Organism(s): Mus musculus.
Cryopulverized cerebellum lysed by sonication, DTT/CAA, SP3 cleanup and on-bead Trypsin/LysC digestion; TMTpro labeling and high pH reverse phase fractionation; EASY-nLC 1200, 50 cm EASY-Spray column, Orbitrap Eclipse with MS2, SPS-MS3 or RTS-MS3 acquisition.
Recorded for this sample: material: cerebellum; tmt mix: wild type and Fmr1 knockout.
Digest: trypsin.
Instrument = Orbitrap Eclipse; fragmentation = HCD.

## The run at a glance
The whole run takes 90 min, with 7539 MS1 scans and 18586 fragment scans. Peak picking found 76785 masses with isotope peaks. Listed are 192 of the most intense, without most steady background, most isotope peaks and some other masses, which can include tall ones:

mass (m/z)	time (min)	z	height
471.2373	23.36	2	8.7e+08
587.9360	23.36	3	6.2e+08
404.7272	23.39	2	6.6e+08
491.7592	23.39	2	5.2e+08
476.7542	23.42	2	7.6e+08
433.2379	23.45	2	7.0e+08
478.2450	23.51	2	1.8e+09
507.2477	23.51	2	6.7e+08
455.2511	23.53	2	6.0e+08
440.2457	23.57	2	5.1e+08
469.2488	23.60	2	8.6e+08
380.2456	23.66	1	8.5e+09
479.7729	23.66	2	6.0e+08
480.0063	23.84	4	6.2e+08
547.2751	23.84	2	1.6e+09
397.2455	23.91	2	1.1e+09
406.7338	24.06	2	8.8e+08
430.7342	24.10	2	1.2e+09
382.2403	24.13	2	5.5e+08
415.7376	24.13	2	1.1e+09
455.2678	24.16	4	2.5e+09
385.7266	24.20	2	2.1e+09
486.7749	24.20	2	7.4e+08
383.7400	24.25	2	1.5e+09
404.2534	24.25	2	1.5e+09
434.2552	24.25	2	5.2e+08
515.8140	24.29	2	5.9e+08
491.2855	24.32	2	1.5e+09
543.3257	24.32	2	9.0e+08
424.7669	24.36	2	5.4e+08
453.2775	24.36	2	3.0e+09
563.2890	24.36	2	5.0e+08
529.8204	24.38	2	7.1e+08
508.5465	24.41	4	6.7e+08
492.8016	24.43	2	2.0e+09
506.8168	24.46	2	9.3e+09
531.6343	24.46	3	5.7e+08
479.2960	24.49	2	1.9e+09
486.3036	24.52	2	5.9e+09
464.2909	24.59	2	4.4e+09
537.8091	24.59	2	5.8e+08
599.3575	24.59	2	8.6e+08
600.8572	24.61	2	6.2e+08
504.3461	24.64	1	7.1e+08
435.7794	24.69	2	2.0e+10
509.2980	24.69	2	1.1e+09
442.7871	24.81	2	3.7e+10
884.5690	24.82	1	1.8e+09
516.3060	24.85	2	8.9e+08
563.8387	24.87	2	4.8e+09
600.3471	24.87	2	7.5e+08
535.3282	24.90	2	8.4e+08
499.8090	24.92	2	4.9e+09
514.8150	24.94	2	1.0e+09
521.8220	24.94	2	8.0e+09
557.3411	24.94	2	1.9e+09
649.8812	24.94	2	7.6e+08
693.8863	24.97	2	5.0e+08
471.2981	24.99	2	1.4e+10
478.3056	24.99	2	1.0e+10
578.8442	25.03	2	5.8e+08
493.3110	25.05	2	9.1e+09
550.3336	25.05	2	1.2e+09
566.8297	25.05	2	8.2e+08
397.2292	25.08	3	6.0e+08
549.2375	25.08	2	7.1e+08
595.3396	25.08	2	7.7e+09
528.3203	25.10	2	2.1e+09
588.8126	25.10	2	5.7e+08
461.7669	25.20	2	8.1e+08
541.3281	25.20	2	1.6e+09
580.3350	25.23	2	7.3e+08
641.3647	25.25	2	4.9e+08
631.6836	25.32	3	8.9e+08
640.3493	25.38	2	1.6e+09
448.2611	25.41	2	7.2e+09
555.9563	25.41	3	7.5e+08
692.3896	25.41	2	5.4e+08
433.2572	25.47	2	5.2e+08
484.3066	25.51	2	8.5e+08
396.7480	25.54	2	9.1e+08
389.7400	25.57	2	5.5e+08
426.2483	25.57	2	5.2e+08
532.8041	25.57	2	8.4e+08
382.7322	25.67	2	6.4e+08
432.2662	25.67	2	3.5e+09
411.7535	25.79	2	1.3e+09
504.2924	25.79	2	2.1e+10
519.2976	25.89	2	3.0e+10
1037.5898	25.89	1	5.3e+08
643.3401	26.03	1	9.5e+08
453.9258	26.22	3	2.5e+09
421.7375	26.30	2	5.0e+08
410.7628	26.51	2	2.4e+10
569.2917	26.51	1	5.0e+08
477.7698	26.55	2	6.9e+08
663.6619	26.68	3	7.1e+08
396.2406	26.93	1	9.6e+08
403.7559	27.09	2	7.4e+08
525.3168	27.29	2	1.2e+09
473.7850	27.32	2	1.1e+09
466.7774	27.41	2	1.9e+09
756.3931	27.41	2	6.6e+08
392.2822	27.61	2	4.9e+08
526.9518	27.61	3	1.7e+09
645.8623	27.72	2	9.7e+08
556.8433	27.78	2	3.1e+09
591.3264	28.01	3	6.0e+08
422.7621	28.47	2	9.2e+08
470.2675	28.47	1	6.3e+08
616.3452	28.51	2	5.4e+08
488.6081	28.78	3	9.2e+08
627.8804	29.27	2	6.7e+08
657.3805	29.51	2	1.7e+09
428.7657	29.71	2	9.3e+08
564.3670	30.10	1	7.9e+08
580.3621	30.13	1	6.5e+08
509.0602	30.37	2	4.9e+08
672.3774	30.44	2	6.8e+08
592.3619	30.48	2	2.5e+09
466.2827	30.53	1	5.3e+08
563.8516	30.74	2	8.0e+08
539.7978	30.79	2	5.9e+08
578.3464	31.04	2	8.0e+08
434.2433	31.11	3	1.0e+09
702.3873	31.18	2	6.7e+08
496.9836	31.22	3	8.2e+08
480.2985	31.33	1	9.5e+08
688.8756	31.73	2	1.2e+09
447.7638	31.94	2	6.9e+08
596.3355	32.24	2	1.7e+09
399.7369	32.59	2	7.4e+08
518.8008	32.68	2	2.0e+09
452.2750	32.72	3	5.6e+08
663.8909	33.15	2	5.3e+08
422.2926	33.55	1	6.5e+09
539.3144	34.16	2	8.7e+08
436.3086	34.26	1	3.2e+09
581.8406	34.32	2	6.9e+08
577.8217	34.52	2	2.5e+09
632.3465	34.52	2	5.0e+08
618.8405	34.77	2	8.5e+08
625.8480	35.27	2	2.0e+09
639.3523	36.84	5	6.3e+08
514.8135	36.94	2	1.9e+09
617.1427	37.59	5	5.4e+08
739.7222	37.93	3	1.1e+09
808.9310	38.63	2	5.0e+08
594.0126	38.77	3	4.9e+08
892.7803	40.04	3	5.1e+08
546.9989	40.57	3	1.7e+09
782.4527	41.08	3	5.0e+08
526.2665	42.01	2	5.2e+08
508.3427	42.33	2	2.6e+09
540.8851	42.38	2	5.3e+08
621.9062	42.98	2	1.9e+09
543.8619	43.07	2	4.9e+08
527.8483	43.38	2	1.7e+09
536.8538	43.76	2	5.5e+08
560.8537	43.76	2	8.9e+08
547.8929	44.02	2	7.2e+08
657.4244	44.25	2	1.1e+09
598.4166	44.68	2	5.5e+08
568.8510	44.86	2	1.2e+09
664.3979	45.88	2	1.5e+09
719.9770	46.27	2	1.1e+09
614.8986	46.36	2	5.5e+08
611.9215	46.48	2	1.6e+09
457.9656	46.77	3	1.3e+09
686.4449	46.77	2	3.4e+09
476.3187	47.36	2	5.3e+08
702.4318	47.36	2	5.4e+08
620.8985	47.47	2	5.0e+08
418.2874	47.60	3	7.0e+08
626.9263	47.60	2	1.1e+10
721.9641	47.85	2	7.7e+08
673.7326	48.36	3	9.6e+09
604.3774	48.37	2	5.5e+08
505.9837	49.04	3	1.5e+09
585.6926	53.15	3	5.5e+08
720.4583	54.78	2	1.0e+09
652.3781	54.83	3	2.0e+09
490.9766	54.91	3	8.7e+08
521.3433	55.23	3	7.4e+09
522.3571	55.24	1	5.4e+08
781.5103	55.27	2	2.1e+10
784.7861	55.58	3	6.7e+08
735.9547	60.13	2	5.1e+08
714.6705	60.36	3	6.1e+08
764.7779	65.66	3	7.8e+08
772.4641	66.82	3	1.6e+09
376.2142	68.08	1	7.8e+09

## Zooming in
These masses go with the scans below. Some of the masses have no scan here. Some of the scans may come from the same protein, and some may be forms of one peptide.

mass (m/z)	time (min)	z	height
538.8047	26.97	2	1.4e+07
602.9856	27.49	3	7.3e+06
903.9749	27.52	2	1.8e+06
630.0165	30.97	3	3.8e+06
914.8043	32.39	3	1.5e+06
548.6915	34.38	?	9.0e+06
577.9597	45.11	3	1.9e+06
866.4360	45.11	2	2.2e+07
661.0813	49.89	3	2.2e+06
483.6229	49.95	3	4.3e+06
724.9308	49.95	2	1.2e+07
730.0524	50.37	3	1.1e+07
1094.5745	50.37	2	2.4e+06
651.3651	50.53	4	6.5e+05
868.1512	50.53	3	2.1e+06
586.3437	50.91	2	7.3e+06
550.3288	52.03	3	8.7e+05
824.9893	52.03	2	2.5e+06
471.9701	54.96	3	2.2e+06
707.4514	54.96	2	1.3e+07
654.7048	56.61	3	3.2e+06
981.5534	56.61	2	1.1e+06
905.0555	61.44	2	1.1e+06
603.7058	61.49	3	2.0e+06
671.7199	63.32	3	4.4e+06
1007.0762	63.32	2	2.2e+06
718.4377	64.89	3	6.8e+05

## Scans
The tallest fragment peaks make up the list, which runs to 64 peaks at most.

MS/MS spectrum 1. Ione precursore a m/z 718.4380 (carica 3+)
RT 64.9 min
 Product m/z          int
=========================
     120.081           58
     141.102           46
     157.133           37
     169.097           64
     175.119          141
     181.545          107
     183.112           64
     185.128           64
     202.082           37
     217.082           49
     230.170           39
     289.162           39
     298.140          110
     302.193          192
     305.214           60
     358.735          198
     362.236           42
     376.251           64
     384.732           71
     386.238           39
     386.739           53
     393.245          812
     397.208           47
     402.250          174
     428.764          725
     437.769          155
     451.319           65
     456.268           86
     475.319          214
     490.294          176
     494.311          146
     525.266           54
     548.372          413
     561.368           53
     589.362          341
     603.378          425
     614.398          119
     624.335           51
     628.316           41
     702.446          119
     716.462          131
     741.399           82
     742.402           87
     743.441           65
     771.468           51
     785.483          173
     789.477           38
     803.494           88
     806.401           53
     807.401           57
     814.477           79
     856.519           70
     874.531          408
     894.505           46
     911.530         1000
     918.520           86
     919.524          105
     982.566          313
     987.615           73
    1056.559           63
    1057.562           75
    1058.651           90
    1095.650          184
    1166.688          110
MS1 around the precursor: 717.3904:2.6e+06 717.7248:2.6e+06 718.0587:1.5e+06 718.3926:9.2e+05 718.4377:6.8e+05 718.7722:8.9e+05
Peptide call: [TMTpro]-GLQLSALALAPAEVQVLR - almost certain, 99%
Protein: Metal transporter CNNM3 (Cnnm3, Q32NY4)
Fragment annotation: 175.119 is y1, 614.398 is y5, 743.441 is y6, 814.477 is y7, 911.530 is y8, 456.268 is y8(2+), 982.566 is y9, 1095.650 is y10, 1166.688 is y11, 362.236 is b1, 475.319 is b2, 603.378 is b3, 716.462 is b4, 803.494 is b5, 874.531 is b6, 987.615 is b7, 1058.651 is b8, 894.505 is y8-NH3, 785.483 is b5-H2O, 856.519 is b6-H2O, 141.102 is AP-CO internal, 157.133 is AL-CO internal, 169.097 is AP internal, 185.128 is AL internal, 298.140 is PAE internal, 397.208 is PAEV internal, 525.266 is PAEVQ internal, 624.335 is PAEVQV internal, 305.214 is cleaved tag
Probably mixed in: [TMTpro]-ANVISELNSILQQM[Oxidation]NR [z=3] - 289.162 is y2, 490.294 is b2, 589.362 is b3, 702.446 is b4, 789.477 is b5, 918.520 is b6

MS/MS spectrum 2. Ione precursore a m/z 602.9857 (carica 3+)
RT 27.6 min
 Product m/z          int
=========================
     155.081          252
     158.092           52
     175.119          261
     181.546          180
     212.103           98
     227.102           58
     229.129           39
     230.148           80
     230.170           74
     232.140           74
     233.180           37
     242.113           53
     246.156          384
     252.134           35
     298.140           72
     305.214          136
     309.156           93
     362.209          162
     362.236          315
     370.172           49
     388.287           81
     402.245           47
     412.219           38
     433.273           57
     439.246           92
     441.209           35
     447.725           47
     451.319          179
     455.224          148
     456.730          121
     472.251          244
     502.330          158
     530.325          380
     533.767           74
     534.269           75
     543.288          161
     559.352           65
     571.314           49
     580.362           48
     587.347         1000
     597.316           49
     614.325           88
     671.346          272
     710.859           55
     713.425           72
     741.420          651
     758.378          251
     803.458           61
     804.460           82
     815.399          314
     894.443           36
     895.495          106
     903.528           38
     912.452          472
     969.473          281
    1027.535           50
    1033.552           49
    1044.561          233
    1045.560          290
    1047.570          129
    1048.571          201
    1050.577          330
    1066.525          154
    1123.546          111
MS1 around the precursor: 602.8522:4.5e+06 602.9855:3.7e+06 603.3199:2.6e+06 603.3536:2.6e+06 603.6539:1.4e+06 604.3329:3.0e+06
Peptide call: [TMTpro]-GPAGPGPGPGSGAAPEAR - almost certain, 99%
Protein: Disks large-associated protein 3 (Dlgap3, Q6PFD5)
Fragment annotation: 175.119 is y1, 246.156 is y2, 472.251 is y4, 543.288 is y5, 614.325 is y6, 671.346 is y7, 758.378 is y8, 815.399 is y9, 912.452 is y10, 456.730 is y10(2+), 969.473 is y11, 1066.525 is y12, 533.767 is y12(2+), 1123.546 is y13, 362.236 is b1, 530.325 is b3, 587.347 is b4, 741.420 is b6, 895.495 is b8, 158.092 is y1-NH3, 229.129 is y2-NH3, 455.224 is y4-NH3, 894.443 is y10-H2O, 447.725 is y10-H2O(2+), 502.330 is a3, 559.352 is a4, 713.425 is a6, 155.081 is GP internal, 212.103 is GPG internal, 227.102 is PE internal, 242.113 is PGS internal, 252.134 is PGP internal, 298.140 is APE internal, 309.156 is GPGP internal, 370.172 is PGSGA internal, 441.209 is PGSGAA internal, 305.214 is cleaved tag, 534.269 is y12(2+)+i

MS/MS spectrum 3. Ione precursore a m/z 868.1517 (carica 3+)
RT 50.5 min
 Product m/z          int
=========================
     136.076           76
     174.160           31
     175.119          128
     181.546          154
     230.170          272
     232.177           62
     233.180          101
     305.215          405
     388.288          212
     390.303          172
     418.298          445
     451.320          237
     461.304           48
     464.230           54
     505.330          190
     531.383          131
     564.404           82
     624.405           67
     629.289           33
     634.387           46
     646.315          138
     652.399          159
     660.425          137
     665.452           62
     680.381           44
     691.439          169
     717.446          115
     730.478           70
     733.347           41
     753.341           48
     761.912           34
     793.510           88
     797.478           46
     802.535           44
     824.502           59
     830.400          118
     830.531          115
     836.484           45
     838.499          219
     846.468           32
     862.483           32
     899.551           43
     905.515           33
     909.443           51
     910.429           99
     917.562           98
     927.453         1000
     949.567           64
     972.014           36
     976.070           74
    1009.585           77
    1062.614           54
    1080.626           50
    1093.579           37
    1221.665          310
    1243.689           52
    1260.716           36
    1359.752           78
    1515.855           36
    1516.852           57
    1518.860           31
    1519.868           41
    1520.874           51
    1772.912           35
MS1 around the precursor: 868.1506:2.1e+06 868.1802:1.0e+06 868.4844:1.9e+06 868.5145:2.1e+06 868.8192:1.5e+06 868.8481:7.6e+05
Peptide call: [TMTpro]-LLEGLSYYK[TMTpro]PPSPSSAER - almost certain, 99%
Protein: Nucleoporin NUP188 (Nup188, Q6ZQH8)
Fragment annotation: 175.119 is y1, 646.315 is y6, 733.347 is y7, 830.400 is y8, 927.453 is y9, 464.230 is y9(2+), 1359.752 is y10, 680.381 is y10(2+), 761.912 is y11(2+), 1772.912 is y13, 972.014 is y15(2+), 418.298 is b1, 531.383 is b2, 660.425 is b3, 717.446 is b4, 830.531 is b5, 917.562 is b6, 1080.626 is b7, 1243.689 is b8, 838.499 is b9(2+), 629.289 is y6-NH3, 909.443 is y9-H2O, 910.429 is y9-NH3, 899.551 is b6-H2O, 1062.614 is b7-H2O, 390.303 is a1, 802.535 is a5, 862.483 is p-NH3(3+), 846.468 is SYYK[TMTpro] internal, 136.076 is immonium Y, 305.215 is cleaved tag
Probably mixed in: [TMTpro]-LSFPSIK[TMTpro]PDTDQTLK[TMTpro] [z=3] - 451.320 is y1, 505.330 is b2, 564.404 is y2, 652.399 is b3, 665.452 is y3, 793.510 is y4, 836.484 is b5, 949.567 is b6, 1009.585 is y6, 1221.665 is y8

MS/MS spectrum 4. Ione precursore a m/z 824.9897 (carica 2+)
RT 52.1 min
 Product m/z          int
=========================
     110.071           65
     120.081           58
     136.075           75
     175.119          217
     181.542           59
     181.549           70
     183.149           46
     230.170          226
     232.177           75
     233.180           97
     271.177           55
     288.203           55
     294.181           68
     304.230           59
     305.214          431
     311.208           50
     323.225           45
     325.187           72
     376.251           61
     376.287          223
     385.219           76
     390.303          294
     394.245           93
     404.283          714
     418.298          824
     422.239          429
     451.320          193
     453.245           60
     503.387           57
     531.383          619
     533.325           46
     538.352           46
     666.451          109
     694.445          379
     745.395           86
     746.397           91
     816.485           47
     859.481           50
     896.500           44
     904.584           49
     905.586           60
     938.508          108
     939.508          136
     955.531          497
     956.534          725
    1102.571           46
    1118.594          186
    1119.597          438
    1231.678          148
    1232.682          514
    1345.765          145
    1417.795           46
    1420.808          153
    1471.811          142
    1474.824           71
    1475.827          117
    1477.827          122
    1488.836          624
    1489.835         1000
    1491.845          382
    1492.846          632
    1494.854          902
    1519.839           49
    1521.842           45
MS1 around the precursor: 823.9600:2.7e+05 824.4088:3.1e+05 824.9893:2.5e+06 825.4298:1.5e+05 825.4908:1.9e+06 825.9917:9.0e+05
Peptide call: [TMTpro]-LLYPLGGQTNLR - almost certain, 99%
Protein: Nucleoporin NUP188 (Nup188, Q6ZQH8)
Fragment annotation: 175.119 is y1, 288.203 is y2, 745.395 is y7, 955.531 is y9, 1118.594 is y10, 1231.678 is y11, 418.298 is b1, 531.383 is b2, 694.445 is b3, 904.584 is b5, 271.177 is y2-NH3, 385.219 is y3-NH3, 938.508 is y9-NH3, 390.303 is a1, 503.387 is a2, 666.451 is a3, 325.187 is PLGG internal, 453.245 is PLGGQ internal, 136.075 is immonium Y, 305.214 is cleaved tag

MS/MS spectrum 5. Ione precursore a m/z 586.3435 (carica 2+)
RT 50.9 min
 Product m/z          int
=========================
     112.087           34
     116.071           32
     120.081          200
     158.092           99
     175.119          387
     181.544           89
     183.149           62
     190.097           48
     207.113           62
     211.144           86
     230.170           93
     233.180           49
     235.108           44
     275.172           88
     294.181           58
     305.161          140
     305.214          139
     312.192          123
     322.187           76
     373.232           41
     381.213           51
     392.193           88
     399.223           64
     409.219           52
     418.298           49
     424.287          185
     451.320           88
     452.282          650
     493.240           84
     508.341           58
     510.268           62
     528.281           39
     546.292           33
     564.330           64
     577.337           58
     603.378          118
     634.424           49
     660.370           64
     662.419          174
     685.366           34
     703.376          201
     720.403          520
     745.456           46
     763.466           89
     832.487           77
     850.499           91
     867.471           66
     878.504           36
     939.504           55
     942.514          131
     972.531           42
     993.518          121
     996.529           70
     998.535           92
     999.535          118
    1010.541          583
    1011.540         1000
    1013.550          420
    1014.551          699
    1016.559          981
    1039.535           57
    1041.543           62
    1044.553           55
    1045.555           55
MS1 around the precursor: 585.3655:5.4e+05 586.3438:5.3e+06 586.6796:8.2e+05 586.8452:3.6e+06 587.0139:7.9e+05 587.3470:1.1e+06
Peptide call: [TMTpro]-FPLTSFR - almost certain, 99%
Protein: Cannabinoid receptor 1 (Cnr1, P47746)
Fragment annotation: 175.119 is y1, 322.187 is y2, 409.219 is y3, 510.268 is y4, 720.403 is y6, 452.282 is b1, 662.419 is b3, 763.466 is b4, 850.499 is b5, 158.092 is y1-NH3, 305.161 is y2-NH3, 392.193 is y3-NH3, 493.240 is y4-NH3, 703.376 is y6-NH3, 745.456 is b4-H2O, 832.487 is b5-H2O, 424.287 is a1, 634.424 is a3, 577.337 is p-H2O(2+), 294.181 is PLT-H2O internal, 312.192 is PLT internal, 399.223 is PLTS internal, 546.292 is PLTSF internal, 112.087 is immonium R-NH3, 120.081 is immonium F, 305.214 is cleaved tag

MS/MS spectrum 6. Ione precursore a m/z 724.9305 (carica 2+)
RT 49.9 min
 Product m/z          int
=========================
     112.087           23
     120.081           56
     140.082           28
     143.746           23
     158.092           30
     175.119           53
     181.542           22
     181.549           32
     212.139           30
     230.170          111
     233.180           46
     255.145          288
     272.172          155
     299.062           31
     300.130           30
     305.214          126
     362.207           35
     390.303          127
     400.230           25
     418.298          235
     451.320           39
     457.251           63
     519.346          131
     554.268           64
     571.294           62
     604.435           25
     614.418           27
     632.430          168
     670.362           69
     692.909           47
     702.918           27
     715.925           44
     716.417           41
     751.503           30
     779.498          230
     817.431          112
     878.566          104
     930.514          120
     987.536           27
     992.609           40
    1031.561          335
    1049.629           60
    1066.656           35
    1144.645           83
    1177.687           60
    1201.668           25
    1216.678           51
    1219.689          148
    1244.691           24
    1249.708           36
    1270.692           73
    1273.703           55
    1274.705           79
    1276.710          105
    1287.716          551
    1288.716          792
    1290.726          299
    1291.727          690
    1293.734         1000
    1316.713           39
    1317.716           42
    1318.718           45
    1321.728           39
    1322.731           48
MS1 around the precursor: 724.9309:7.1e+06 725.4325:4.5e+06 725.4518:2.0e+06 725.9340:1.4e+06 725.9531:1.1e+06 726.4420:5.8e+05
Peptide call: [TMTpro]-LTLFVNGQPR - almost certain, 99%
Protein: TFG protein (Tfg, Q9Z1A1)
Fragment annotation: 175.119 is y1, 272.172 is y2, 400.230 is y3, 457.251 is y4, 571.294 is y5, 670.362 is y6, 817.431 is y7, 930.514 is y8, 1031.561 is y9, 418.298 is b1, 519.346 is b2, 632.430 is b3, 779.498 is b4, 878.566 is b5, 992.609 is b6, 1049.629 is b7, 1177.687 is b8, 158.092 is y1-NH3, 255.145 is y2-NH3, 554.268 is y5-NH3, 614.418 is b3-H2O, 390.303 is a1, 604.435 is a3, 751.503 is a4, 715.925 is p-H2O(2+), 716.417 is p-NH3(2+), 300.130 is NGQ internal, 362.207 is TLF internal, 112.087 is immonium R-NH3, 120.081 is immonium F, 305.214 is cleaved tag

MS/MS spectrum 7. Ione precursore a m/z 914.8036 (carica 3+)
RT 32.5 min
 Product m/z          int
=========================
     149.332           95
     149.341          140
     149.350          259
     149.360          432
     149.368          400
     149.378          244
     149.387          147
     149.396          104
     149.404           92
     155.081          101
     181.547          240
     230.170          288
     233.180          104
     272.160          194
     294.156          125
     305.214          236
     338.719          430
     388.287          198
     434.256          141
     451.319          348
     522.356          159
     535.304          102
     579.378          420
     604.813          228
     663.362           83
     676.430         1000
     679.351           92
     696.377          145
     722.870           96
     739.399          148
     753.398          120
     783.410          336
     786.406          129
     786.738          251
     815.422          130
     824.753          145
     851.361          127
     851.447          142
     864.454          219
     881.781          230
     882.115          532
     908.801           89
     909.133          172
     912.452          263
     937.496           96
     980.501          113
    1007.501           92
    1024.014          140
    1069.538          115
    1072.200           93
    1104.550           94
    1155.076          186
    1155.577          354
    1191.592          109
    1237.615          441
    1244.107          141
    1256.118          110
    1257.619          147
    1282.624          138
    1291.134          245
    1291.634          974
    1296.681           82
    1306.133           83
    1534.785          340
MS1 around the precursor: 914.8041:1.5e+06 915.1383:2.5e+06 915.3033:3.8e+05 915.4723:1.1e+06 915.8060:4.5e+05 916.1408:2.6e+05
Peptide call: [TMTpro]-ETAGSTNSRPSIPVEESPGRNPGV - highly likely, 90%
Protein: Metal transporter CNNM3 (Cnnm3, Q32NY4)
Fragment annotation: 272.160 is y3, 696.377 is y7, 783.410 is y8, 912.452 is y9, 1237.615 is y12, 1534.785 is y15, 1104.550 is y22(2+), 1155.076 is y23(2+), 434.256 is b1, 535.304 is b2, 663.362 is b4, 851.447 is b6, 604.813 is b9(2+), 753.398 is b12(2+), 980.501 is b16(2+), 1024.014 is b17(2+), 679.351 is y7-NH3, 1191.592 is b9-NH3, 908.801 is p-H2O(3+), 909.133 is p-NH3(3+), 305.214 is cleaved tag, 1155.577 is y23(2+)+i

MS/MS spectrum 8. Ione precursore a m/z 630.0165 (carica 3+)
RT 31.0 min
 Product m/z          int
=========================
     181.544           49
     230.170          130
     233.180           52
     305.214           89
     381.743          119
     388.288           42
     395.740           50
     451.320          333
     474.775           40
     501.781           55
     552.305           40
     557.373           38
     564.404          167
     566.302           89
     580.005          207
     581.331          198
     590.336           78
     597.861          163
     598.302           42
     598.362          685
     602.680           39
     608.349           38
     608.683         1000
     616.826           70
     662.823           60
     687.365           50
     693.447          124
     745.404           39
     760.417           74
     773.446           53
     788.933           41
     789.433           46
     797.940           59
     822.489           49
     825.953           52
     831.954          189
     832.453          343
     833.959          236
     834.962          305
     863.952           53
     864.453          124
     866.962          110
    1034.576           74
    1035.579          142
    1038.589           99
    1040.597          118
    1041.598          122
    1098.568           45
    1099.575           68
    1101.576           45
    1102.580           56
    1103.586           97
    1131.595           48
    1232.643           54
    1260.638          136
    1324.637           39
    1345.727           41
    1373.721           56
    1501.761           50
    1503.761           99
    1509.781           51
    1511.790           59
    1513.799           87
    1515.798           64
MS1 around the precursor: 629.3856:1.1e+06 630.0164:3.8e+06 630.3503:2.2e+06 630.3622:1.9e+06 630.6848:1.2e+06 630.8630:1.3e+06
Peptide call: [TMTpro]-RISEM[Oxidation]EEELK[TMTpro] - highly likely, 90%
Protein: Protein phosphatase 1 regulatory subunit 12A (Ppp1r12a, Q9DBR7)
Fragment annotation: 451.320 is y1, 564.404 is y2, 693.447 is y3, 822.489 is y4, 1098.568 is y6, 395.740 is b4(2+), 598.302 is b7(2+), 1324.637 is b8, 662.823 is b8(2+), 1034.576 is y6-CH4SO, 557.373 is b2-NH3, 773.446 is b4-NH3, 1131.595 is b7-CH4SO, 1260.638 is b8-CH4SO, 1373.721 is b9-CH4SO, 608.683 is p-CH4SO(3+), 305.214 is cleaved tag

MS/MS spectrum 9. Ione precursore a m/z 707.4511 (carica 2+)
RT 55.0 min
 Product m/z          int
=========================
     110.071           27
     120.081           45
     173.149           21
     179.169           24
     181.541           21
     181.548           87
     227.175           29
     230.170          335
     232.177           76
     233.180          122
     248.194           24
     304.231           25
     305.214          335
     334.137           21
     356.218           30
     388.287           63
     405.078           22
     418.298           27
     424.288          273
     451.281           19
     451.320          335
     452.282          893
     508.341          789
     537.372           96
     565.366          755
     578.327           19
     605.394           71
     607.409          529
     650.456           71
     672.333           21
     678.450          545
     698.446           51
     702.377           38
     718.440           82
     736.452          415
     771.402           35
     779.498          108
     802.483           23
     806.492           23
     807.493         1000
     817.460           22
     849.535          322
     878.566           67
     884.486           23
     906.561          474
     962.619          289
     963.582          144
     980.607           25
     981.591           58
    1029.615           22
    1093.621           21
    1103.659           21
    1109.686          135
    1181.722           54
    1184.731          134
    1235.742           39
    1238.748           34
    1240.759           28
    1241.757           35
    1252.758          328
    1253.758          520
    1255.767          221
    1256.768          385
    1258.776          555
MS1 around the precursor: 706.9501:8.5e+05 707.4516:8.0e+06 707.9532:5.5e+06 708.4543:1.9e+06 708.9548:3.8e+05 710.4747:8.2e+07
Peptide call: [TMTpro]-FLLEVGK[TMTpro] - almost certain, 99%
Protein: Synaptic vesicle glycoprotein 2C (Sv2c, Q69ZS6)
Fragment annotation: 451.320 is y1, 508.341 is y2, 607.409 is y3, 736.452 is y4, 849.535 is y5, 962.619 is y6, 452.282 is b1, 565.366 is b2, 678.450 is b3, 807.493 is b4, 906.561 is b5, 963.582 is b6, 718.440 is y4-H2O, 424.288 is a1, 537.372 is a2, 650.456 is a3, 779.498 is a4, 878.566 is a5, 698.446 is p-H2O(2+), 227.175 is LL internal, 356.218 is LLE internal, 120.081 is immonium F, 305.214 is cleaved tag

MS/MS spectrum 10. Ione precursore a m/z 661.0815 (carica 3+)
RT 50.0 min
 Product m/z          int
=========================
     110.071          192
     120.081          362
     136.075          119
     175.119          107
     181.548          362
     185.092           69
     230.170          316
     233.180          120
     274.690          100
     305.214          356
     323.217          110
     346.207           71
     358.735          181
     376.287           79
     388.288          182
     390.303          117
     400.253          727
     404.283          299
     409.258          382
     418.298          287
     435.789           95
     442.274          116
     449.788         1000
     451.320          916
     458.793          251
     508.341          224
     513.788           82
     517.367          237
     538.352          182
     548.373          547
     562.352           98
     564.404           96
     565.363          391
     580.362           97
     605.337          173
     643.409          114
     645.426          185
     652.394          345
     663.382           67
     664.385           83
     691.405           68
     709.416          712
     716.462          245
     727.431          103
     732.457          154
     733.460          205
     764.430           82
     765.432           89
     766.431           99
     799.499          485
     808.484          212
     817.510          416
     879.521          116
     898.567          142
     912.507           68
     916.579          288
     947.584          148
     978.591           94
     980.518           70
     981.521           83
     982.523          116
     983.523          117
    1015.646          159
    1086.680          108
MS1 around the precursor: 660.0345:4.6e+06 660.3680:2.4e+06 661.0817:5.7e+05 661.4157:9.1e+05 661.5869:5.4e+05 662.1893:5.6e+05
Peptide call: [TMTpro]-SLFRRVLSAPPK[TMTpro] as its M+2 isotope - highly likely, 90%
Protein: RAS protein activator like-3 (Rasal3, Q8C2K5)
Fragment annotation: 451.320 is y1, 548.373 is y2, 274.690 is y2(2+), 645.426 is y3, 323.217 is y3(2+), 716.462 is y4, 358.735 is y4(2+), 916.579 is y6, 458.793 is y6(2+), 1015.646 is y7, 652.394 is b3, 898.567 is y6-H2O, 449.788 is y6-H2O(2+), 580.362 is b7-NH3(2+), 120.081 is immonium F, 305.214 is cleaved tag

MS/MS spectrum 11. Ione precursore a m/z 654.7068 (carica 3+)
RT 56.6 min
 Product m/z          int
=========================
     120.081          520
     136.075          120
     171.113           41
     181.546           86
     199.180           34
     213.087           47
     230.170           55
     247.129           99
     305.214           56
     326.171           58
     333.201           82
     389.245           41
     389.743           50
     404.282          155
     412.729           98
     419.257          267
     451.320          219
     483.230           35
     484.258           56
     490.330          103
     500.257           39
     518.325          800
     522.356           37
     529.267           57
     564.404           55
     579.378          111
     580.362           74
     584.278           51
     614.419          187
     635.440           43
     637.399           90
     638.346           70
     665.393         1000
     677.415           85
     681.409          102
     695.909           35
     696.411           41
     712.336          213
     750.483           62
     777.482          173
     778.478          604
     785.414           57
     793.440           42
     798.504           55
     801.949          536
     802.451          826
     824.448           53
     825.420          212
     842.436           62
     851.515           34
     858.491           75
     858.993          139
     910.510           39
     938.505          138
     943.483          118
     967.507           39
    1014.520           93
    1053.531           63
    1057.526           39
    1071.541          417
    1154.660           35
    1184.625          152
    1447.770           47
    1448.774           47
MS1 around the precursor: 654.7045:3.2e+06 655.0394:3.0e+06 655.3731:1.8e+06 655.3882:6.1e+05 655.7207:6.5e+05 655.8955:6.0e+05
Peptide call: [TMTpro]-NVFIIGATNRPDIID - almost certain, 99%
Protein: Transitional endoplasmic reticulum ATPase (Vcp, Q01853)
Fragment annotation: 247.129 is y2, 842.436 is y7, 943.483 is y8, 1014.520 is y9, 1071.541 is y10, 1184.625 is y11, 419.257 is b1, 518.325 is b2, 665.393 is b3, 778.478 is b4, 695.909 is b10(2+), 801.949 is b12(2+), 858.491 is b13(2+), 1053.531 is y10-H2O, 793.440 is b12-NH3(2+), 490.330 is a2, 637.399 is a3, 750.483 is a4, 171.113 is IG internal, 213.087 is PD internal, 326.171 is PDI internal, 483.230 is NRPD internal, 120.081 is immonium F, 305.214 is cleaved tag, 696.411 is b10(2+)+i, 802.451 is b12(2+)+i, 858.993 is b13(2+)+i

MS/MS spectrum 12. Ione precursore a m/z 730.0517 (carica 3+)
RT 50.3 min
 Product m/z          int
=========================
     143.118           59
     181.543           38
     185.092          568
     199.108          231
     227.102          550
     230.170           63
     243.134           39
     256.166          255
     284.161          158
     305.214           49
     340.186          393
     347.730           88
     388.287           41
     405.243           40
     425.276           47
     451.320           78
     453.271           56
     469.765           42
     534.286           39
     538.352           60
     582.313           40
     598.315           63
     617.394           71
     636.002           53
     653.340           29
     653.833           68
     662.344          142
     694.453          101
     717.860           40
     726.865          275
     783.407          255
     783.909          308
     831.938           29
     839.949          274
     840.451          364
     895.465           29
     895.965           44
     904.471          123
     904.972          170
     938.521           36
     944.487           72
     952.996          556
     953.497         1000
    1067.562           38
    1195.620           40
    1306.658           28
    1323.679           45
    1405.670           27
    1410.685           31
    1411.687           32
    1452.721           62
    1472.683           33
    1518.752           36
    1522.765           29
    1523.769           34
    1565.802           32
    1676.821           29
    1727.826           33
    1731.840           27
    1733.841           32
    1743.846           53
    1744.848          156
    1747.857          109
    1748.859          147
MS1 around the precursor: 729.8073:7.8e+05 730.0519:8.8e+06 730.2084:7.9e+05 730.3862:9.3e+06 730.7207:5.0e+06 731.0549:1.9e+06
Peptide call: [Acetyl]-AAVPELLEQQEEDRSK[TMTpro] - almost certain, 99%
Protein: Sorting nexin-5 (Snx5, Q9D8U8)
Fragment annotation: 451.320 is y1, 538.352 is y2, 694.453 is y3, 347.730 is y3(2+), 405.243 is y4(2+), 938.521 is y5, 469.765 is y5(2+), 1067.562 is y6, 534.286 is y6(2+), 1195.620 is y7, 598.315 is y7(2+), 1323.679 is y8, 662.344 is y8(2+), 1452.721 is y9, 726.865 is y9(2+), 1565.802 is y10, 783.407 is y10(2+), 839.949 is y11(2+), 904.471 is y12(2+), 952.996 is y13(2+), 185.092 is b2, 284.161 is b3, 1306.658 is y8-NH3, 653.340 is y8-H2O(2+), 653.833 is y8-NH3(2+), 717.860 is y9-H2O(2+), 895.465 is y12-H2O(2+), 895.965 is y12-NH3(2+), 944.487 is y13-NH3(2+), 256.166 is a3, 199.108 is PE-CO internal, 227.102 is PE internal, 243.134 is EL internal, 340.186 is PEL internal, 453.271 is PELL internal, 582.313 is PELLE internal, 305.214 is cleaved tag, 783.909 is y10(2+)+i, 840.451 is y11(2+)+i, 904.972 is y12(2+)+i, 953.497 is y13(2+)+i

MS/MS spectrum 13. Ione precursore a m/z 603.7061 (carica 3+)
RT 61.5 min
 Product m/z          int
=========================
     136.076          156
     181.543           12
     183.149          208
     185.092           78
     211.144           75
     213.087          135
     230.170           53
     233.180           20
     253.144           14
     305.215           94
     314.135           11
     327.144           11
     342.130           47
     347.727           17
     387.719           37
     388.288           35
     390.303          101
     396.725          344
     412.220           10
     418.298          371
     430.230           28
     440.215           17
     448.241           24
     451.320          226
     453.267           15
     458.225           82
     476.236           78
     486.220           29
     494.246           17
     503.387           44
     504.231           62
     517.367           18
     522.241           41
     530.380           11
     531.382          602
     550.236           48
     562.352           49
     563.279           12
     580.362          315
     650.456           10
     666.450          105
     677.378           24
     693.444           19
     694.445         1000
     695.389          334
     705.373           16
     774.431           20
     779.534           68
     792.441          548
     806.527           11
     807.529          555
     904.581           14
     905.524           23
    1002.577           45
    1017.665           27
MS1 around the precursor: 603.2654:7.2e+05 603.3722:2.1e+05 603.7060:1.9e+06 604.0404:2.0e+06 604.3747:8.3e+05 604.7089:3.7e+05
Peptide call: [TMTpro]-LIYIPLPDEK[TMTpro] - almost certain, 99%
Protein: Transitional endoplasmic reticulum ATPase (Vcp, Q01853)
Fragment annotation: 451.320 is y1, 580.362 is y2, 695.389 is y3, 792.441 is y4, 396.725 is y4(2+), 905.524 is y5, 453.267 is y5(2+), 1002.577 is y6, 418.298 is b1, 531.382 is b2, 694.445 is b3, 807.529 is b4, 904.581 is b5, 1017.665 is b6, 562.352 is y2-H2O, 677.378 is y3-H2O, 774.431 is y4-H2O, 387.719 is y4-H2O(2+), 390.303 is a1, 503.387 is a2, 666.450 is a3, 779.534 is a4, 183.149 is IP-CO internal, 185.092 is PD-CO internal, 211.144 is IP internal, 213.087 is PD internal, 342.130 is PDE internal, 136.076 is immonium Y, 305.215 is cleaved tag

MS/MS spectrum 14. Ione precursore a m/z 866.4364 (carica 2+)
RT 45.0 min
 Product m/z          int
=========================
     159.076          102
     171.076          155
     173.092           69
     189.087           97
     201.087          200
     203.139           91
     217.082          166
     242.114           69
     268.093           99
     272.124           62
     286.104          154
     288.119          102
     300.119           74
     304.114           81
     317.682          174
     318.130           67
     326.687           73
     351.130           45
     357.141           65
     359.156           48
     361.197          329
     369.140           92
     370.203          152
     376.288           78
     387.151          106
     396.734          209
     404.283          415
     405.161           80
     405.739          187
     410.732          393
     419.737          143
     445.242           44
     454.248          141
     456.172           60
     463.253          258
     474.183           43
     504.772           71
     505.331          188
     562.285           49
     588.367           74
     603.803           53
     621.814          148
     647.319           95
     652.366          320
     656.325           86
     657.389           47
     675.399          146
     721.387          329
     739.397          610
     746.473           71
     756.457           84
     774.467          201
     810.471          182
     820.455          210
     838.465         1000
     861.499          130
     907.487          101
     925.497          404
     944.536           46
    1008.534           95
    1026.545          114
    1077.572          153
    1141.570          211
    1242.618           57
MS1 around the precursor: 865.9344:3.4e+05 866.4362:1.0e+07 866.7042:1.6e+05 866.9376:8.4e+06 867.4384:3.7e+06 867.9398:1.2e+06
Peptide call: [TMTpro]-VTM[Oxidation]SVSTDTSAEAL - almost certain, 99%
Protein: Cannabinoid receptor 1 (Cnr1, P47746)
Fragment annotation: 203.139 is y2, 404.283 is b1, 505.331 is b2, 652.366 is b3, 739.397 is b4, 838.465 is b5, 925.497 is b6, 1026.545 is b7, 1141.570 is b8, 1242.618 is b9, 588.367 is b3-CH4SO, 675.399 is b4-CH4SO, 721.387 is b4-H2O, 774.467 is b5-CH4SO, 820.455 is b5-H2O, 861.499 is b6-CH4SO, 907.487 is b6-H2O, 1008.534 is b7-H2O, 1077.572 is b8-CH4SO, 376.288 is a1, 810.471 is a5, 159.076 is SA internal, 171.076 is ST-H2O internal, 173.092 is AE-CO internal, 189.087 is ST internal, 201.087 is AE internal, 217.082 is TD internal, 272.124 is AEA internal, 286.104 is STD-H2O internal, 288.119 is SAE internal, 300.119 is TDT-H2O internal, 304.114 is STD internal, 318.130 is TDT internal, 359.156 is SAEA internal, 405.161 is STDT internal

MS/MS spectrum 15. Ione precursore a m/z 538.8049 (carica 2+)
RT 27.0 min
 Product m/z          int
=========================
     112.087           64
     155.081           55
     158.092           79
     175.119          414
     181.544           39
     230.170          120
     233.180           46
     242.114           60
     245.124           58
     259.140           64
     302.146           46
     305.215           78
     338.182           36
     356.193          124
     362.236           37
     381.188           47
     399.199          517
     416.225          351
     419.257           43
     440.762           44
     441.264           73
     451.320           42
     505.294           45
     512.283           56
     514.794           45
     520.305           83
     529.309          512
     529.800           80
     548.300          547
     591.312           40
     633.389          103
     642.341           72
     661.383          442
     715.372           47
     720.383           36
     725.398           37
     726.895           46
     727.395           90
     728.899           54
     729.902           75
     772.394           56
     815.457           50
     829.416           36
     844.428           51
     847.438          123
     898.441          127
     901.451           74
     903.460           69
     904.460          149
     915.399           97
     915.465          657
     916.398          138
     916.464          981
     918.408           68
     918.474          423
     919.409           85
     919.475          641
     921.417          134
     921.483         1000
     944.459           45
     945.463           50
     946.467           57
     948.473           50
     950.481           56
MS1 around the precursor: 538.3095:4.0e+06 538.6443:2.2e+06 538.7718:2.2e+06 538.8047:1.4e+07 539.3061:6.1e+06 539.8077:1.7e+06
Peptide call: [TMTpro]-GGELPGSR - almost certain, 99%
Protein: PHD finger protein 24 (Phf24, Q80TL4)
Fragment annotation: 175.119 is y1, 416.225 is y4, 529.309 is y5, 715.372 is y7, 362.236 is b1, 419.257 is b2, 548.300 is b3, 661.383 is b4, 815.457 is b6, 158.092 is y1-NH3, 245.124 is y2-NH3, 302.146 is y3-NH3, 399.199 is y4-NH3, 512.283 is y5-NH3, 520.305 is a3, 633.389 is a4, 529.800 is p-H2O(2+), 242.114 is PGS internal, 112.087 is immonium R-NH3, 305.215 is cleaved tag

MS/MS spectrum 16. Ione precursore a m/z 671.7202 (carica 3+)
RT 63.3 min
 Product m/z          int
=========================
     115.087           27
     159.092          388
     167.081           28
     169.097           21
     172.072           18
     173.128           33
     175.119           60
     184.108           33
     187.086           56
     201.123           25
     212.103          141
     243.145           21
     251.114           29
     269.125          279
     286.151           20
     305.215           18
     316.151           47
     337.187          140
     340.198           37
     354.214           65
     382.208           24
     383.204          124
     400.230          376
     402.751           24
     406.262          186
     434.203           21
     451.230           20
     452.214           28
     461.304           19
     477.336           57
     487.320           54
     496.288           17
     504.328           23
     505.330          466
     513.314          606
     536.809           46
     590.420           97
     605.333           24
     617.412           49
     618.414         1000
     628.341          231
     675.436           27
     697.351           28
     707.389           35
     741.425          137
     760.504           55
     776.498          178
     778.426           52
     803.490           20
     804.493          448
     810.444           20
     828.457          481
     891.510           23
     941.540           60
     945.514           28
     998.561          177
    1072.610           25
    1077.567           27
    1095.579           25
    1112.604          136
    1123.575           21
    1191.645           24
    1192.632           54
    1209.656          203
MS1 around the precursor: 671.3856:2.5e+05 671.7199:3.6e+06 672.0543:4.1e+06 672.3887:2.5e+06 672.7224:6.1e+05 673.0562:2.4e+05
Peptide call: [TMTpro]-TVLWPNGLSLDIPAGR - almost certain, 99%
Protein: Prolow-density lipoprotein receptor-related protein 1 (Lrp1, Q91ZX7)
Fragment annotation: 175.119 is y1, 400.230 is y4, 513.314 is y5, 628.341 is y6, 741.425 is y7, 828.457 is y8, 941.540 is y9, 998.561 is y10, 1112.604 is y11, 1209.656 is y12, 605.333 is y12(2+), 406.262 is b1, 505.330 is b2, 618.414 is b3, 804.493 is b4, 1072.610 is b7, 286.151 is y3-NH3, 383.204 is y4-NH3, 496.288 is y5-NH3, 810.444 is y8-H2O, 1095.579 is y11-NH3, 1191.645 is y12-H2O, 1192.632 is y12-NH3, 487.320 is b2-H2O, 477.336 is a2, 590.420 is a3, 776.498 is a4, 169.097 is PA internal, 172.072 is NG internal, 173.128 is LS-CO internal, 184.108 is PN-CO internal, 201.123 is LS internal, 212.103 is PN internal, 269.125 is PNG internal, 316.151 is SLD internal, 382.208 is PNGL internal, 159.092 is immonium W, 305.215 is cleaved tag

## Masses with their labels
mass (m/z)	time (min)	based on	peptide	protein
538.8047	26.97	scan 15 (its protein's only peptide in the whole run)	[TMTpro]-GGELPGSR	Phf24 (rests on one peptide)
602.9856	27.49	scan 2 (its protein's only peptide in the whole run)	[TMTpro]-GPAGPGPGPGSGAAPEAR	Dlgap3 (rests on one peptide)
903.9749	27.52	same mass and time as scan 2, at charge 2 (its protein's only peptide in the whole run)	[TMTpro]-GPAGPGPGPGSGAAPEAR	Dlgap3 (rests on one peptide)
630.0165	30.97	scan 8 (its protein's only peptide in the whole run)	[TMTpro]-RISEM[Oxidation]EEELK[TMTpro]	Ppp1r12a (rests on one peptide)
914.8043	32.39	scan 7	[TMTpro]-ETAGSTNSRPSIPVEESPGRNPGV	Cnnm3
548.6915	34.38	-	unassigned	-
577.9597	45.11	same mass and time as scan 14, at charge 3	[TMTpro]-VTM[Oxidation]SVSTDTSAEAL	Cnr1
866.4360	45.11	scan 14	[TMTpro]-VTM[Oxidation]SVSTDTSAEAL	Cnr1
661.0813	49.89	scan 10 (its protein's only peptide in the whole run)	[TMTpro]-SLFRRVLSAPPK[TMTpro] as its M+2 isotope	Rasal3 (rests on one peptide)
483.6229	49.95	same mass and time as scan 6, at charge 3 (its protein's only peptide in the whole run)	[TMTpro]-LTLFVNGQPR	Tfg (rests on one peptide)
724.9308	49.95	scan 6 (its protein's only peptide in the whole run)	[TMTpro]-LTLFVNGQPR	Tfg (rests on one peptide)
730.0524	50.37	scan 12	[Acetyl]-AAVPELLEQQEEDRSK[TMTpro]	Snx5
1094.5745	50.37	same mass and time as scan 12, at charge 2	[Acetyl]-AAVPELLEQQEEDRSK[TMTpro]	Snx5
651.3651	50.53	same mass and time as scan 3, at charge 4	[TMTpro]-LLEGLSYYK[TMTpro]PPSPSSAER	Nup188
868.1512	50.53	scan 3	[TMTpro]-LLEGLSYYK[TMTpro]PPSPSSAER	Nup188
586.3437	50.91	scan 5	[TMTpro]-FPLTSFR	Cnr1
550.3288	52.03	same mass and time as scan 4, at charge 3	[TMTpro]-LLYPLGGQTNLR	Nup188
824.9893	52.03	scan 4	[TMTpro]-LLYPLGGQTNLR	Nup188
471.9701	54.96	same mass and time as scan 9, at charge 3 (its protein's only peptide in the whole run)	[TMTpro]-FLLEVGK[TMTpro]	Sv2c (rests on one peptide)
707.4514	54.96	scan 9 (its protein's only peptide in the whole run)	[TMTpro]-FLLEVGK[TMTpro]	Sv2c (rests on one peptide)
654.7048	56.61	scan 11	[TMTpro]-NVFIIGATNRPDIID	Vcp
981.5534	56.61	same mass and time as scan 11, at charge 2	[TMTpro]-NVFIIGATNRPDIID	Vcp
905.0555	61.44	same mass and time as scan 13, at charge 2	[TMTpro]-LIYIPLPDEK[TMTpro]	Vcp
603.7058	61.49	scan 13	[TMTpro]-LIYIPLPDEK[TMTpro]	Vcp
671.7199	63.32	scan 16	[TMTpro]-TVLWPNGLSLDIPAGR	Lrp1
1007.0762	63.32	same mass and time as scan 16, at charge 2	[TMTpro]-TVLWPNGLSLDIPAGR	Lrp1
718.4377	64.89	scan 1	[TMTpro]-GLQLSALALAPAEVQVLR	Cnnm3

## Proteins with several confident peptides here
- Scans 1 and 7: 2 peptides of Metal transporter CNNM3 (Cnnm3, Q32NY4). These scans cover residues 159-176 and 690-713 of its 713 residues.
- Scans 3 and 4: 2 peptides of Nucleoporin NUP188 (Nup188, Q6ZQH8). These scans cover residues 43-60 and 501-512 of its 1759 residues.
- Scans 5 and 14: 2 peptides of Cannabinoid receptor 1 (Cnr1, P47746). These scans cover residues 48-54 and 460-473 of its 473 residues.
- Scans 11 and 13: 2 peptides of Transitional endoplasmic reticulum ATPase (Vcp, Q01853). These scans cover residues 616-630 and 642-651 of its 806 residues.